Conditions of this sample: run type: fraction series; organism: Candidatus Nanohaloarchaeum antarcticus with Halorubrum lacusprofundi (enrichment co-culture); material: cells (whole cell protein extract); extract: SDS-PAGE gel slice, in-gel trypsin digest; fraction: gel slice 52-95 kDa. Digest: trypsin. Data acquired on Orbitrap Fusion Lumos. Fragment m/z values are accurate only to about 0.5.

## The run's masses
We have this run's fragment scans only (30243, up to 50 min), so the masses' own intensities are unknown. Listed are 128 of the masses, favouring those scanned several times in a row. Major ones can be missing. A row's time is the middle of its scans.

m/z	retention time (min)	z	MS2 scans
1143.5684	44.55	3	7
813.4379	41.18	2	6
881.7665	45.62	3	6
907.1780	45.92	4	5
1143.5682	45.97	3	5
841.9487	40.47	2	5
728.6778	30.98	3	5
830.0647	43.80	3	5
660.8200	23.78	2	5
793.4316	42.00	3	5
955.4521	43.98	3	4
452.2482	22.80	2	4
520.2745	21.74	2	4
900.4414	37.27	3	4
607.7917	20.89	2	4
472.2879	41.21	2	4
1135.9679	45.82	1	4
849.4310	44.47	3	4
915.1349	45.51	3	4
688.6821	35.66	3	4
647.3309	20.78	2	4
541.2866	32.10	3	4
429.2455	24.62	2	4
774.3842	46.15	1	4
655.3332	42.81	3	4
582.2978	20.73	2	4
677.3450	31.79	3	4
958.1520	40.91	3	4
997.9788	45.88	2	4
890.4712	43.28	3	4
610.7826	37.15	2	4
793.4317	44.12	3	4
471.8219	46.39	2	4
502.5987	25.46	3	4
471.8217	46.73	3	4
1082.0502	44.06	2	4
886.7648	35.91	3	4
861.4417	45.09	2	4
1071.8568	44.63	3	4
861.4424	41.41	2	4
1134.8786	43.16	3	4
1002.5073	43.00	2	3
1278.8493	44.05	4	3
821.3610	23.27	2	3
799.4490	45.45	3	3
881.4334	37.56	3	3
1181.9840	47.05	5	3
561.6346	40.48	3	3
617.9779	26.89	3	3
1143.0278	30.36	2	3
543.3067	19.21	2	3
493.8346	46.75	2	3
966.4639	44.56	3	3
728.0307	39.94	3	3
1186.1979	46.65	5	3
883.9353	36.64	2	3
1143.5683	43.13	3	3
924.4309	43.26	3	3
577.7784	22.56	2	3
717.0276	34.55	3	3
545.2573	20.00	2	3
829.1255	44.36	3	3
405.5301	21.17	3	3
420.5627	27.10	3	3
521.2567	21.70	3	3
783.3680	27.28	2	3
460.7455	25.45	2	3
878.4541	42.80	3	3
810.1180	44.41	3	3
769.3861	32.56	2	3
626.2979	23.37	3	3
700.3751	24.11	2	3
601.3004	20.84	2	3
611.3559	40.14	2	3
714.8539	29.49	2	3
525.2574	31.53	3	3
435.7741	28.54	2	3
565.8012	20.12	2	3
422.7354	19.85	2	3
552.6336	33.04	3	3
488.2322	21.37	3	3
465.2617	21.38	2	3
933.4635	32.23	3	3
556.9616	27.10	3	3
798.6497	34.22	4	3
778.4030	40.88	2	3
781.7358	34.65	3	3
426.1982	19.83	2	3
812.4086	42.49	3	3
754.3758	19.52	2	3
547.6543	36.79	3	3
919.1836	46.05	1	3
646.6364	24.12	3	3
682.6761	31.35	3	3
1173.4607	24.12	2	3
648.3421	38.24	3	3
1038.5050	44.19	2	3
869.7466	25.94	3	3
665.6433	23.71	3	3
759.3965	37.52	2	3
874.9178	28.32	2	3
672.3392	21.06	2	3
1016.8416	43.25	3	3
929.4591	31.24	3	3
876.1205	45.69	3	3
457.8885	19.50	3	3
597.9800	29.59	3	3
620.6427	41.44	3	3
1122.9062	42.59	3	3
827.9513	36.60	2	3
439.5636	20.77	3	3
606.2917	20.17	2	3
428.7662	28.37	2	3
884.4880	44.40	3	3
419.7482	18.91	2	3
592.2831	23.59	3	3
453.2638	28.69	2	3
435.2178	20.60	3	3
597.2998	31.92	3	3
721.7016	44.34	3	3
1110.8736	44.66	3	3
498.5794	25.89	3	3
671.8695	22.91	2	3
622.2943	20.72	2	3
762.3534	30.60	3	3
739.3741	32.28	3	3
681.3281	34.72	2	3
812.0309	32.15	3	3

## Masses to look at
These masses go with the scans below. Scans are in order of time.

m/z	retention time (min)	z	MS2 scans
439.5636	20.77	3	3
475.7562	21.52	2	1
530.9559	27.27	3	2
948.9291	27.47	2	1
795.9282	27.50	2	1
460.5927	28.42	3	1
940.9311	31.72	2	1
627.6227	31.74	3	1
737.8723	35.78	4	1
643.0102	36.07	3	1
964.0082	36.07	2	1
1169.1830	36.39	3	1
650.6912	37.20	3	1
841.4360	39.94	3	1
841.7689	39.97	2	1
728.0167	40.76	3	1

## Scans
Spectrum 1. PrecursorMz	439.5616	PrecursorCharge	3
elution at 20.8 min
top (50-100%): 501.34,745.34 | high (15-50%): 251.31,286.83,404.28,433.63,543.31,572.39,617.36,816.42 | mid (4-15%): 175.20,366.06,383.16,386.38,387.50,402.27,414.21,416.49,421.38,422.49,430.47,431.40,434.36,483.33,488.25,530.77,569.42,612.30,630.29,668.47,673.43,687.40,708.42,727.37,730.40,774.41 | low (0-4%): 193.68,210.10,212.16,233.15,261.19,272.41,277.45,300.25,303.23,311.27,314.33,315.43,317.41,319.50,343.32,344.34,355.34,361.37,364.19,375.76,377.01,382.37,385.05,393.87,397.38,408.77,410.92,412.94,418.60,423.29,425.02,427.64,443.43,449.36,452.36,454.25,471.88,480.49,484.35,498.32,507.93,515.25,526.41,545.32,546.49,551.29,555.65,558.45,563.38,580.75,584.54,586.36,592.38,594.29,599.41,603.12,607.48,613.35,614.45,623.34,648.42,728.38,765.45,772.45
Peaks accounted for: 175.20 y1, 303.23 y2, 404.28 y3, 501.34 y4, 251.31 y4^2, 572.39 y5, 286.83 y5^2, 687.40 y6, 774.41 y7, 414.21 b3, 543.31 b4, 630.29 b5, 745.34 b6, 816.42 b7, 433.63 parent-H2O^3
Putative peptide: RWAESDAPTKR [0.99]

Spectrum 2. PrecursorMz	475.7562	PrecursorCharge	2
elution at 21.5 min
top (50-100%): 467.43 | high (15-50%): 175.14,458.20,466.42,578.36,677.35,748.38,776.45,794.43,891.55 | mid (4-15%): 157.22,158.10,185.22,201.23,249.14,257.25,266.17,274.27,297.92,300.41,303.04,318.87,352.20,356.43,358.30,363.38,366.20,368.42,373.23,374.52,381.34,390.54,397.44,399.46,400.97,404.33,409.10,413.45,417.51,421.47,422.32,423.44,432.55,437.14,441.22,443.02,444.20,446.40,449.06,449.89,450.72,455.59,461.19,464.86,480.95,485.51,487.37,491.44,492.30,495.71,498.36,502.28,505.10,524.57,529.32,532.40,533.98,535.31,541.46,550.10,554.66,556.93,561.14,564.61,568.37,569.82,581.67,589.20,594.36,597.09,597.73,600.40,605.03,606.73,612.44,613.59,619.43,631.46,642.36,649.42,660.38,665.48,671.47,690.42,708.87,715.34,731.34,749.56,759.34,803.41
Peaks accounted for: 175.14 y1, 274.27 y2, 373.23 y3, 502.28 y4, 631.46 y5, 794.43 y6, 578.36 b4, 677.35 b5, 776.45 b6, 158.10 y1-NH3, 660.38 b5-NH3, 759.34 b6-NH3, 748.38 a6
Putative peptide: RYEEVVR [0.99]

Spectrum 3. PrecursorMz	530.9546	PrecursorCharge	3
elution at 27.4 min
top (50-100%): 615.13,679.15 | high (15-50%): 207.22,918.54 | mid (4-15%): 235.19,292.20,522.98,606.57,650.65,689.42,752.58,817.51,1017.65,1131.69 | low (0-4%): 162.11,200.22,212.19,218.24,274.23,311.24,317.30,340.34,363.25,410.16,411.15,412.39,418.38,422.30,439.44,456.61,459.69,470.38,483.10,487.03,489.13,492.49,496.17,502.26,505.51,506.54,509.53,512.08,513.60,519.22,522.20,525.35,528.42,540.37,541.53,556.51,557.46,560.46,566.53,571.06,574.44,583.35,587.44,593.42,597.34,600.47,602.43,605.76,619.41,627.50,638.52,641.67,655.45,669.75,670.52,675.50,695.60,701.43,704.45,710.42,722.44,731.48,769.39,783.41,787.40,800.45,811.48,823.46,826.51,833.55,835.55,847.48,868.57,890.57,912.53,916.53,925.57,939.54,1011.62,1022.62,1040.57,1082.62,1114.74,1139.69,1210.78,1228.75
Peaks accounted for: 218.24 y2, 418.38 y4, 689.42 y7, 817.51 y8, 918.54 y9, 1131.69 y11, 566.53 y11^2, 1228.75 y12, 615.13 y12^2, 650.65 y13^2, 679.15 y14^2, 752.58 y15^2, 235.19 b2, 292.20 b3, 1210.78 y12-H2O, 655.45 b7-H2O, 207.22 a2
Putative peptide: SFGAPNVTKDGVTVAK [0.99]

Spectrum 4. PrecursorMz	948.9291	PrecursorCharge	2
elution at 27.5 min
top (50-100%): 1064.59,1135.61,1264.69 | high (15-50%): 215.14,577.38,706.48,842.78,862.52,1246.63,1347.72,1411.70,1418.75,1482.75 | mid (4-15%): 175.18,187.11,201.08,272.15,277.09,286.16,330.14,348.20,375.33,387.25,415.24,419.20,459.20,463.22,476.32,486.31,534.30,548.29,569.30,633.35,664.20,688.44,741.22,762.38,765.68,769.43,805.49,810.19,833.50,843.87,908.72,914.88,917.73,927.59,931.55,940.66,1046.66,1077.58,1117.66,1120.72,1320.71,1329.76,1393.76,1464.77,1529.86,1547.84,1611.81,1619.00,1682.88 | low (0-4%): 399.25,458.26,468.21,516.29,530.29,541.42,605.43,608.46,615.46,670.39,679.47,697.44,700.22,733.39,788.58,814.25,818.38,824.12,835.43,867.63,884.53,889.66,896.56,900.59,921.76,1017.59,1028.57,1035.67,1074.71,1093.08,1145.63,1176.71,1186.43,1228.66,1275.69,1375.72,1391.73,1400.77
Peaks accounted for: 175.18 y1, 375.33 y3, 476.32 y4, 577.38 y5, 706.48 y6, 805.49 y7, 862.52 y8, 1064.59 y10, 1135.61 y11, 1264.69 y12, 1411.70 y13, 1482.75 y14, 1611.81 y15, 1682.88 y16, 215.14 b2, 286.16 b3, 415.24 b4, 486.31 b5, 633.35 b6, 762.38 b7, 1320.71 b13, 688.44 y6-H2O, 931.55 y9-H2O, 1046.66 y10-H2O, 1117.66 y11-H2O, 1246.63 y12-H2O, 1464.77 y14-H2O, 468.21 b5-H2O, 187.11 a2, 387.25 a4
Putative peptide: DVAEAM(+15.99)EADSGVETTSLR [0.99]

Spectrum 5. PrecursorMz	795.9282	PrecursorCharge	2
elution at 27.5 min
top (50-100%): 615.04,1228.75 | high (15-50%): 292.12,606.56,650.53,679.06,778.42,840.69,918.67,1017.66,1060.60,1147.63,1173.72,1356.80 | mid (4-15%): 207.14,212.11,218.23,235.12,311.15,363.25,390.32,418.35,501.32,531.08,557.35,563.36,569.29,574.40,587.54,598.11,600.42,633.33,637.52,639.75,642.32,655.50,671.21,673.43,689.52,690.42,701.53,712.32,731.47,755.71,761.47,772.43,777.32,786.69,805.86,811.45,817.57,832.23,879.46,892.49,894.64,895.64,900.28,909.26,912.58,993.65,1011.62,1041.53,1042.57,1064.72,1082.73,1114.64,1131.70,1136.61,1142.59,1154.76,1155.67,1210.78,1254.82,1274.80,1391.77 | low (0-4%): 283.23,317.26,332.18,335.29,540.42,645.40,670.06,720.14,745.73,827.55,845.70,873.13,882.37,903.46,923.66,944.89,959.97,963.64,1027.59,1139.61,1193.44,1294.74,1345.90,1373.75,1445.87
Same neutral mass as scan 3, in a different charge state and at about the same time. Shared peaks include scan 3's y7, y8, y9, y11, y12, y12^2, y13^2 and y14^2.
Peaks accounted for: 218.23 y2, 317.26 y3, 418.35 y4, 689.52 y7, 817.57 y8, 918.67 y9, 1017.66 y10, 1131.70 y11, 1228.75 y12, 615.04 y12^2, 650.53 y13^2, 1356.80 y14, 679.06 y14^2, 235.12 b2, 292.12 b3, 363.25 b4, 673.43 b7, 1173.72 b12, 1274.80 b13, 1373.75 b14, 1114.64 y11-NH3, 1210.78 y12-H2O, 655.50 b7-H2O, 1155.67 b12-H2O, 207.14 a2, 335.29 a4, 645.40 a7, 574.40 y6 or b6, 690.42 y7 iso1
Putative peptide: SFGAPNVTKDGVTVAK [0.99]

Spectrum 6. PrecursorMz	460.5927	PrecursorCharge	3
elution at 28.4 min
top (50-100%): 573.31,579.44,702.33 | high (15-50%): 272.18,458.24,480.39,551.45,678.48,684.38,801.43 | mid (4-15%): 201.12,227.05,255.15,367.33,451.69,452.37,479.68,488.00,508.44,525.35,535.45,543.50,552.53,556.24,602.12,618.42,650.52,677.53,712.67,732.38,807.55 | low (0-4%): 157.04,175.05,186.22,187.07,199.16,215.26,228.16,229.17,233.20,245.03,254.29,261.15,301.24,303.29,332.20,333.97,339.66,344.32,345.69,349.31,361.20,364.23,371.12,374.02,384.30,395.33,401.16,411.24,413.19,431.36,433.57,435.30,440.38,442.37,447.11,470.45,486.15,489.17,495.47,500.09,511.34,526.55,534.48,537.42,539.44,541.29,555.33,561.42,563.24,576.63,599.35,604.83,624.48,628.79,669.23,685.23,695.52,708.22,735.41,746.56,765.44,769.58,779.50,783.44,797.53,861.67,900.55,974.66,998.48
Peaks accounted for: 272.18 y2, 458.24 y4, 573.31 y5, 702.33 y6, 801.43 y7, 900.55 y8, 367.33 b3, 480.39 b4, 579.44 b5, 678.48 b6, 807.55 b7, 255.15 y2-NH3, 556.24 y5-NH3, 684.38 y6-H2O, 349.31 b3-H2O, 561.42 b5-H2O, 452.37 a4, 551.45 a5, 650.52 a6, 685.23 y6-H2O iso1
Putative peptide: RPLLVVEDGEPR [0.99]

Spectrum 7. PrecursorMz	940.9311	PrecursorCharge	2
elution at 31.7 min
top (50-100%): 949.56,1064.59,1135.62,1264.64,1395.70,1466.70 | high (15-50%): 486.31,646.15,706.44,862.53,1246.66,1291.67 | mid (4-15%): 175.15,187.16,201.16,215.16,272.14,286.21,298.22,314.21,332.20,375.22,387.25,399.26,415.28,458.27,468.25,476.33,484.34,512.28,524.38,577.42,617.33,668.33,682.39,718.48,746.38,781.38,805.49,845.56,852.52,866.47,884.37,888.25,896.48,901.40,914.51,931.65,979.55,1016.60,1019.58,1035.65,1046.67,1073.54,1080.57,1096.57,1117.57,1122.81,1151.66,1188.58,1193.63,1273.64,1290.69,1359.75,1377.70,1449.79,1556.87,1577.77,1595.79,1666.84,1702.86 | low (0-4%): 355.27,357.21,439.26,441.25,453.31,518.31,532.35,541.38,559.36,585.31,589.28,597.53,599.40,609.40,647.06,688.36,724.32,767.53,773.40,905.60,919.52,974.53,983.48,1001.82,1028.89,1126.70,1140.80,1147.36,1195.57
Compared with scan 4, this peptide measures about 16.00 Da lighter. The peaks in common include scan 4's y4, y5, y6, y7, y8, y10, y11 and y12. Moved by the same mass: that scan's b6 to 617.33, b7 to 746.38, y13 to 1395.70, y14 to 1466.70, y15 to 1595.79.
Peaks accounted for: 175.15 y1, 375.22 y3, 476.33 y4, 577.42 y5, 706.44 y6, 805.49 y7, 862.53 y8, 949.56 y9, 1064.59 y10, 1135.62 y11, 1264.64 y12, 1395.70 y13, 1466.70 y14, 1595.79 y15, 1666.84 y16, 215.16 b2, 286.21 b3, 415.28 b4, 486.31 b5, 617.33 b6, 746.38 b7, 1019.58 b10, 357.21 y3-H2O, 688.36 y6-H2O, 845.56 y8-NH3, 1046.67 y10-H2O, 1117.57 y11-H2O, 1246.66 y12-H2O, 1377.70 y13-H2O, 1449.79 y14-NH3, 1577.77 y15-H2O, 468.25 b5-H2O, 599.40 b6-H2O, 914.51 b9-H2O, 187.16 a2, 387.25 a4, 589.28 a6
Putative peptide: DVAEAMEADSGVETTSLR [0.99]

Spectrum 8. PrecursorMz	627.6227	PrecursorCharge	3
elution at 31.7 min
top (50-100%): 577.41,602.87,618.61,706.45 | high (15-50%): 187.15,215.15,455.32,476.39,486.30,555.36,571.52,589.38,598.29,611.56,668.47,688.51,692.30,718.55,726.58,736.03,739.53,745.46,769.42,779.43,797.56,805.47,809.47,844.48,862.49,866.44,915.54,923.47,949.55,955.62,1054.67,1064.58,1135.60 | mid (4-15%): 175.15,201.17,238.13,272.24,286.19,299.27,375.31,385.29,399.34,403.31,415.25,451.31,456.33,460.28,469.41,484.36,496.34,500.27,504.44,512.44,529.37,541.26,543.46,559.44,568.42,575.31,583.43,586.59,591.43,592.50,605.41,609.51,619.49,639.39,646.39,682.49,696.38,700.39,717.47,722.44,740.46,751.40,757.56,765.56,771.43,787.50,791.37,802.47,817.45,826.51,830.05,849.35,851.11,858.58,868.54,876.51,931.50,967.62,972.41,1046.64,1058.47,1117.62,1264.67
The same neutral mass as scan 7, at another charge and at about the same time. Shared peaks include that scan's y5, y6, y7, y8, y9, y10, y11 and y12.
Peaks accounted for: 175.15 y1, 375.31 y3, 476.39 y4, 577.41 y5, 706.45 y6, 805.47 y7, 862.49 y8, 949.55 y9, 1064.58 y10, 1135.60 y11, 568.42 y11^2, 1264.67 y12, 215.15 b2, 286.19 b3, 415.25 b4, 486.30 b5, 817.45 b8, 797.56 b16^2, 787.50 y7-H2O, 844.48 y8-H2O, 1058.47 b11-H2O, 187.15 a2
Putative peptide: DVAEAMEADSGVETTSLR [0.99]

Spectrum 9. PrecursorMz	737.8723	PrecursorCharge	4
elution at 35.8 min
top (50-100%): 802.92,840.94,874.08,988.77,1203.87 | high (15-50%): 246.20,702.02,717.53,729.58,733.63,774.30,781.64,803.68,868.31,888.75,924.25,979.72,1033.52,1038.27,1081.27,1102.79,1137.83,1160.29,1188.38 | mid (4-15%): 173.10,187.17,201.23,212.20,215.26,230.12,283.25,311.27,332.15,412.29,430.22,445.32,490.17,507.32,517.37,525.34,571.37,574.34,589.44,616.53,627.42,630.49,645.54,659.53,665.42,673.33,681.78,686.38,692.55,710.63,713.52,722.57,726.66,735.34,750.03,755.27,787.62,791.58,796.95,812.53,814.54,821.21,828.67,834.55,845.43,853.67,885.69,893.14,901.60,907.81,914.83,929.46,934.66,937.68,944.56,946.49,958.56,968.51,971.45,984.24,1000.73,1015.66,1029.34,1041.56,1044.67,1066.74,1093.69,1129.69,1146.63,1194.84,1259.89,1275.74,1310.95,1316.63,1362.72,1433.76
Peaks accounted for: 246.20 y2, 490.17 y4, 589.44 y5, 946.49 y8, 1033.52 y9, 517.37 y9^2, 1146.63 y10, 1275.74 y11, 1362.72 y12, 1433.76 y13, 781.64 y14^2, 888.75 y16^2, 924.25 y17^2, 616.53 y17^3, 988.77 y18^2, 659.53 y18^3, 1038.27 y19^2, 692.55 y19^3, 1102.79 y20^2, 1160.29 y21^2, 1203.87 y22^2, 802.92 y22^3, 1310.95 y24^2, 230.12 b3, 430.22 b5, 630.49 b7, 958.56 b19^2, 787.62 b23^3, 571.37 y5-H2O, 929.46 y8-NH3, 1015.66 y9-H2O, 979.72 y18-H2O^2, 1093.69 y20-H2O^2, 212.20 b3-H2O, 311.27 b4-H2O, 412.29 b5-H2O, 525.34 b6-H2O, 893.14 b18-H2O^2, 717.53 y6 or y13^2, 733.63 parent-H2O^4
Putative peptide: GATVTLSDEVEATLKASEISNDKVEDAR [0.99]

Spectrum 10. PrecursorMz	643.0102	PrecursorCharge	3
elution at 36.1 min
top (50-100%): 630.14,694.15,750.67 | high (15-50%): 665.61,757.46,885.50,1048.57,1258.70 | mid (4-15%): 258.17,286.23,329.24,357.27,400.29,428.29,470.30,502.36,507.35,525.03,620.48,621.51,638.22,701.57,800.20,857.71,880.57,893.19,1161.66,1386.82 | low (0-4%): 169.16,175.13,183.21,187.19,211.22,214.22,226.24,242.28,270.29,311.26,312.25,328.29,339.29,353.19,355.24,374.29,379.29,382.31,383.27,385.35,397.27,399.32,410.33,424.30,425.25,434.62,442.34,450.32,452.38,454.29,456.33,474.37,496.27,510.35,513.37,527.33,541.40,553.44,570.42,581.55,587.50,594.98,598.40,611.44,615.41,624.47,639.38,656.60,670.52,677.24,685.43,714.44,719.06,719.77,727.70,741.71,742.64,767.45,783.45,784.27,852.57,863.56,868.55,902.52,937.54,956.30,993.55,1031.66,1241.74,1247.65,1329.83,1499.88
Peaks accounted for: 450.32 y4, 507.35 y5, 620.48 y6, 757.46 y7, 885.50 y8, 1048.57 y9, 525.03 y9^2, 1161.66 y10, 581.55 y10^2, 1258.70 y11, 630.14 y11^2, 665.61 y12^2, 1386.82 y13, 694.15 y13^2, 1499.88 y14, 750.67 y14^2, 800.20 y15^2, 857.71 y16^2, 893.19 y17^2, 214.22 b3, 329.24 b4, 428.29 b5, 541.40 b6, 410.33 b5-H2O, 400.29 a5, 621.51 y6 iso1
Putative peptide: AAADVLGAPLYQHLGGAFR [0.99]

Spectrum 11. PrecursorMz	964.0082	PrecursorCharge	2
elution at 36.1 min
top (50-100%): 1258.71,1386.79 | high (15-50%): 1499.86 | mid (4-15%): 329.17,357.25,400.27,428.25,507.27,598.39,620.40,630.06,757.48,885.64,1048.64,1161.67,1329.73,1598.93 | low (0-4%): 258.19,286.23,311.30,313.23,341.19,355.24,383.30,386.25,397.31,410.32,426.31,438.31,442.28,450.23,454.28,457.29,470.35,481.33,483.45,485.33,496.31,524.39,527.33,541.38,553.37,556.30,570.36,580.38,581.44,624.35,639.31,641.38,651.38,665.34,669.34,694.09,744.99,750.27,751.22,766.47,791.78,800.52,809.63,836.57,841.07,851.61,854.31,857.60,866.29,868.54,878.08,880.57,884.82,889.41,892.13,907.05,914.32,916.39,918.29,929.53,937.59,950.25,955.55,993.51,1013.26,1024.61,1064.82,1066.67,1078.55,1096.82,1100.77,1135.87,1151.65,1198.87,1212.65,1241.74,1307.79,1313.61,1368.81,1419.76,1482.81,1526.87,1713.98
Same neutral mass as scan 10, in a different charge state and at about the same time. Recurring here: scan 10's y8, y9, y10, y11, y11^2, y13, y13^2 and y14.
Peaks accounted for: 507.27 y5, 620.40 y6, 757.48 y7, 885.64 y8, 1048.64 y9, 1161.67 y10, 1258.71 y11, 630.06 y11^2, 1329.73 y12, 1386.79 y13, 694.09 y13^2, 1499.86 y14, 1598.93 y15, 329.17 b4, 428.25 b5, 541.38 b6, 598.39 b7, 669.34 b8, 1241.74 y11-NH3, 1368.81 y13-H2O, 400.27 a5, 570.36 a7, 641.38 a8
Putative peptide: AAADVLGAPLYQHLGGAFR [0.99]

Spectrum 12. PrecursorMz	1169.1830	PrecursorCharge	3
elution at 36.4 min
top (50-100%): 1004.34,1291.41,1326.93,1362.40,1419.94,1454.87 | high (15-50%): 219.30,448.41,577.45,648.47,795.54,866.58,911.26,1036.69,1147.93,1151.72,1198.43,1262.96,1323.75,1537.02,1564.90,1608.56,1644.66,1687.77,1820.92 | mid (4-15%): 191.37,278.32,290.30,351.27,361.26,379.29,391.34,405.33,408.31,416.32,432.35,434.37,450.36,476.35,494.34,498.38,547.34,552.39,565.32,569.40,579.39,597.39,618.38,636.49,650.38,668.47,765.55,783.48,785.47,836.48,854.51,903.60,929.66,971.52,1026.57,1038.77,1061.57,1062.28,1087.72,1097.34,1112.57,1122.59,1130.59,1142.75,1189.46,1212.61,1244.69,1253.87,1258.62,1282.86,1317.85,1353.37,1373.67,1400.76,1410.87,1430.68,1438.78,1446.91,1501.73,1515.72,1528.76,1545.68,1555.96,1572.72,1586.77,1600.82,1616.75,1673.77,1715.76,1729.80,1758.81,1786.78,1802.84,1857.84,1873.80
Peaks accounted for: 278.32 y2, 391.34 y3, 448.41 y4, 577.45 y5, 648.47 y6, 795.54 y7, 866.58 y8, 1036.69 y10, 1151.72 y11, 1323.75 y13, 1438.78 y14, 1820.92 y17, 911.26 y17^2, 1004.34 y19^2, 1061.57 y20^2, 1097.34 y21^2, 1147.93 y22^2, 1198.43 y23^2, 1262.96 y24^2, 1291.41 y25^2, 1326.93 y26^2, 1362.40 y27^2, 1419.94 y28^2, 1454.87 y29^2, 1537.02 y30^2, 1644.66 y33^2, 219.30 b2, 290.30 b3, 434.37 b5, 597.39 b6, 668.47 b7, 783.48 b8, 854.51 b9, 1212.61 b13, 1253.87 y24-H2O^2, 1317.85 y26-H2O^2, 1353.37 y27-H2O^2, 1410.87 y28-H2O^2, 416.32 b5-H2O, 579.39 b6-H2O, 650.38 b7-H2O, 836.48 b9-H2O, 569.40 a6
Putative peptide: AFASGYADAAGETTADGEPREDGDDGIAFAEGLMK [0.99]

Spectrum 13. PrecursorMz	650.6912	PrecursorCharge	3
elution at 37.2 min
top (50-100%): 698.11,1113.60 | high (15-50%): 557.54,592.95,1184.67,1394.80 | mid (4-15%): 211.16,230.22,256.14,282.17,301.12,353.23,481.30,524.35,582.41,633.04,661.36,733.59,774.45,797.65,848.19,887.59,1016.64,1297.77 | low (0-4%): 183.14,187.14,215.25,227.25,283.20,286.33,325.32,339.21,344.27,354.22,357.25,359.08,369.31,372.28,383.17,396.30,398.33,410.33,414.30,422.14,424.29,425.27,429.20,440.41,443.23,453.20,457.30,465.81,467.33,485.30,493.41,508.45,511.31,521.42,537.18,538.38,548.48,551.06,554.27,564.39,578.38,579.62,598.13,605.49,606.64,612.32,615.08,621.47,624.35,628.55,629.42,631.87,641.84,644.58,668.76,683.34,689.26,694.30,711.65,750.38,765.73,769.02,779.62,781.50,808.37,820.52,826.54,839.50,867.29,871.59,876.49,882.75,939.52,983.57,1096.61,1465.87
Peaks accounted for: 524.35 y3, 661.36 y4, 774.45 y5, 887.59 y6, 1016.64 y7, 1113.60 y8, 557.54 y8^2, 1184.67 y9, 592.95 y9^2, 1297.77 y10, 1394.80 y11, 698.11 y11^2, 733.59 y12^2, 769.02 y13^2, 797.65 y14^2, 848.19 y15^2, 256.14 b3, 357.25 b4, 414.30 b5, 485.30 b6, 396.30 b5-H2O, 538.38 b7-H2O
Putative peptide: AAITGAAPLAPEIIHWYR [0.99]

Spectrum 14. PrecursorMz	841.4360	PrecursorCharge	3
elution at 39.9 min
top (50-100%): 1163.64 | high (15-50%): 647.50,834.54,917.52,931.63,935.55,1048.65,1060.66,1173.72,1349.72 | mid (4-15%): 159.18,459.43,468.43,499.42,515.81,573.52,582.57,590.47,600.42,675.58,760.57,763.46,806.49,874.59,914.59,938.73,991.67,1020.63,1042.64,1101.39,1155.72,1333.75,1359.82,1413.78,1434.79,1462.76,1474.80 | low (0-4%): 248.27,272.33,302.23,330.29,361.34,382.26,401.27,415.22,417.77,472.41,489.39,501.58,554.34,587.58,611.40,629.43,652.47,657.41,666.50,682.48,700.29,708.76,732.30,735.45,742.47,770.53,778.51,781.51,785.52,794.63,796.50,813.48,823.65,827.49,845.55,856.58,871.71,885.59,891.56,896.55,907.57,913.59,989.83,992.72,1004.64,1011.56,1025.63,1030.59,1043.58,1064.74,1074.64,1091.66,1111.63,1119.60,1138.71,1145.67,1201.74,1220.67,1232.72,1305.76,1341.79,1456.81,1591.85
Peaks accounted for: 248.27 y2, 361.34 y3, 489.39 y4, 590.47 y5, 647.50 y6, 760.57 y7, 874.59 y8, 931.63 y9, 1060.66 y10, 1173.72 y11, 587.58 y11^2, 1359.82 y12, 1474.80 y13, 794.63 y14^2, 499.42 b5, 600.42 b6, 763.46 b7, 834.54 b8, 935.55 b9, 1048.65 b10, 1163.64 b11, 1349.72 b12, 675.58 b12^2, 1462.76 b13, 1591.85 b14, 796.50 b14^2, 938.73 b17^2, 472.41 y4-NH3, 629.43 y6-H2O, 856.58 y8-H2O, 913.59 y9-H2O, 914.59 y9-NH3, 1042.64 y10-H2O, 917.52 b9-H2O, 1030.59 b10-H2O, 1145.67 b11-H2O, 159.18 W immonium
Putative peptide: RGVADTYATIDWIEGNLGTQLTK [0.99]

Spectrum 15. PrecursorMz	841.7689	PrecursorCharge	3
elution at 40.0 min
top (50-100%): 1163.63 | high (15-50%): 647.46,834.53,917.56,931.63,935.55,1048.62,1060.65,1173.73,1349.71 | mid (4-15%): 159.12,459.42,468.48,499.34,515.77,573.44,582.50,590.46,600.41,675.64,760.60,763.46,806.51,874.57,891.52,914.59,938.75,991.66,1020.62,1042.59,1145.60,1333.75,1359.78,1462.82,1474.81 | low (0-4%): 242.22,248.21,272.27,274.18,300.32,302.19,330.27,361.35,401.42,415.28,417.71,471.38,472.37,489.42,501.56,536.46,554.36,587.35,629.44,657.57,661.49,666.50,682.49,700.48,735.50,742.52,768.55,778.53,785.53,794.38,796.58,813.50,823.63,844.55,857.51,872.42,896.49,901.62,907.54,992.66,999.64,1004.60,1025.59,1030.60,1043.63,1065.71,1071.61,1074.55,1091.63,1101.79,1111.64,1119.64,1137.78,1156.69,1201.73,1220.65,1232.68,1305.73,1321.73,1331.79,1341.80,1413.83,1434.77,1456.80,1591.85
Peaks accounted for: 248.21 y2, 361.35 y3, 489.42 y4, 590.46 y5, 647.46 y6, 760.60 y7, 874.57 y8, 931.63 y9, 1060.65 y10, 1173.73 y11, 587.35 y11^2, 1359.78 y12, 1474.81 y13, 499.34 b5, 600.41 b6, 763.46 b7, 834.53 b8, 935.55 b9, 1048.62 b10, 1163.63 b11, 1349.71 b12, 675.64 b12^2, 1462.82 b13, 1591.85 b14, 796.58 b14^2, 472.37 y4-NH3, 629.44 y6-H2O, 742.52 y7-H2O, 857.51 y8-NH3, 914.59 y9-NH3, 1042.59 y10-H2O, 1156.69 y11-NH3, 1341.80 y12-H2O, 1456.80 y13-H2O, 917.56 b9-H2O, 1030.60 b10-H2O, 1145.60 b11-H2O, 735.50 a7, 806.51 a8, 907.54 a9, 1020.62 a10, 159.12 W immonium
Putative peptide: RGVADTYATIDWIEGNLGTQLTK as its M+1 isotope [0.99]

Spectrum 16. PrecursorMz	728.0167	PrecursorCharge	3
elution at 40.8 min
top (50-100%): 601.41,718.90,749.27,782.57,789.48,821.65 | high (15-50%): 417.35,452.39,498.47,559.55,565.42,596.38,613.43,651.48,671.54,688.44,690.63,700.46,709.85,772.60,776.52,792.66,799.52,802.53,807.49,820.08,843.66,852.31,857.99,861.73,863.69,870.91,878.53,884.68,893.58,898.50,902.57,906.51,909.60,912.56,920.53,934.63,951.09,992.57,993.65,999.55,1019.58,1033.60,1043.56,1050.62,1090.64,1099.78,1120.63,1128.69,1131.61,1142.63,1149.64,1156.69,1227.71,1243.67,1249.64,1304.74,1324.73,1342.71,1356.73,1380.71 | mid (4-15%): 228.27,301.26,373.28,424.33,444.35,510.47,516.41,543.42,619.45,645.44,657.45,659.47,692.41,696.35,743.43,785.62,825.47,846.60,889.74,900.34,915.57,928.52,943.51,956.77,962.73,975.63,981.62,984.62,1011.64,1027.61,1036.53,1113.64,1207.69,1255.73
Peaks accounted for: 373.28 y3, 601.41 y5, 301.26 y5^2, 688.44 y6, 789.48 y7, 902.57 y8, 1033.60 y9, 1120.63 y10, 1249.64 y11, 1380.71 y12, 870.91 y15^2, 906.51 y16^2, 543.42 b6, 671.54 b7, 802.53 b8, 1149.64 b11, 424.33 b5-H2O, 915.57 b9-H2O, 1131.61 b11-H2O, 782.57 b15-H2O^2
Putative peptide: GVITATQMMESMITSPMPTR [0.99]

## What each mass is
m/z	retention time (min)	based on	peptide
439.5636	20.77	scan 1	RWAESDAPTKR
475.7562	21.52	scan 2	RYEEVVR
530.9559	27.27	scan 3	SFGAPNVTKDGVTVAK
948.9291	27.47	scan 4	DVAEAM(+15.99)EADSGVETTSLR
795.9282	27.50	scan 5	SFGAPNVTKDGVTVAK
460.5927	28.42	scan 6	RPLLVVEDGEPR
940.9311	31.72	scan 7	DVAEAMEADSGVETTSLR
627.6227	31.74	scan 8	DVAEAMEADSGVETTSLR
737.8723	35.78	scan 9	GATVTLSDEVEATLKASEISNDKVEDAR
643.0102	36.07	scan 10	AAADVLGAPLYQHLGGAFR
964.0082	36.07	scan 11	AAADVLGAPLYQHLGGAFR
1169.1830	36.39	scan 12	AFASGYADAAGETTADGEPREDGDDGIAFAEGLMK
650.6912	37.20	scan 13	AAITGAAPLAPEIIHWYR
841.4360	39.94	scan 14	RGVADTYATIDWIEGNLGTQLTK
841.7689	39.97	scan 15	RGVADTYATIDWIEGNLGTQLTK as its M+1 isotope
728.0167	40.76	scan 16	GVITATQMMESMITSPMPTR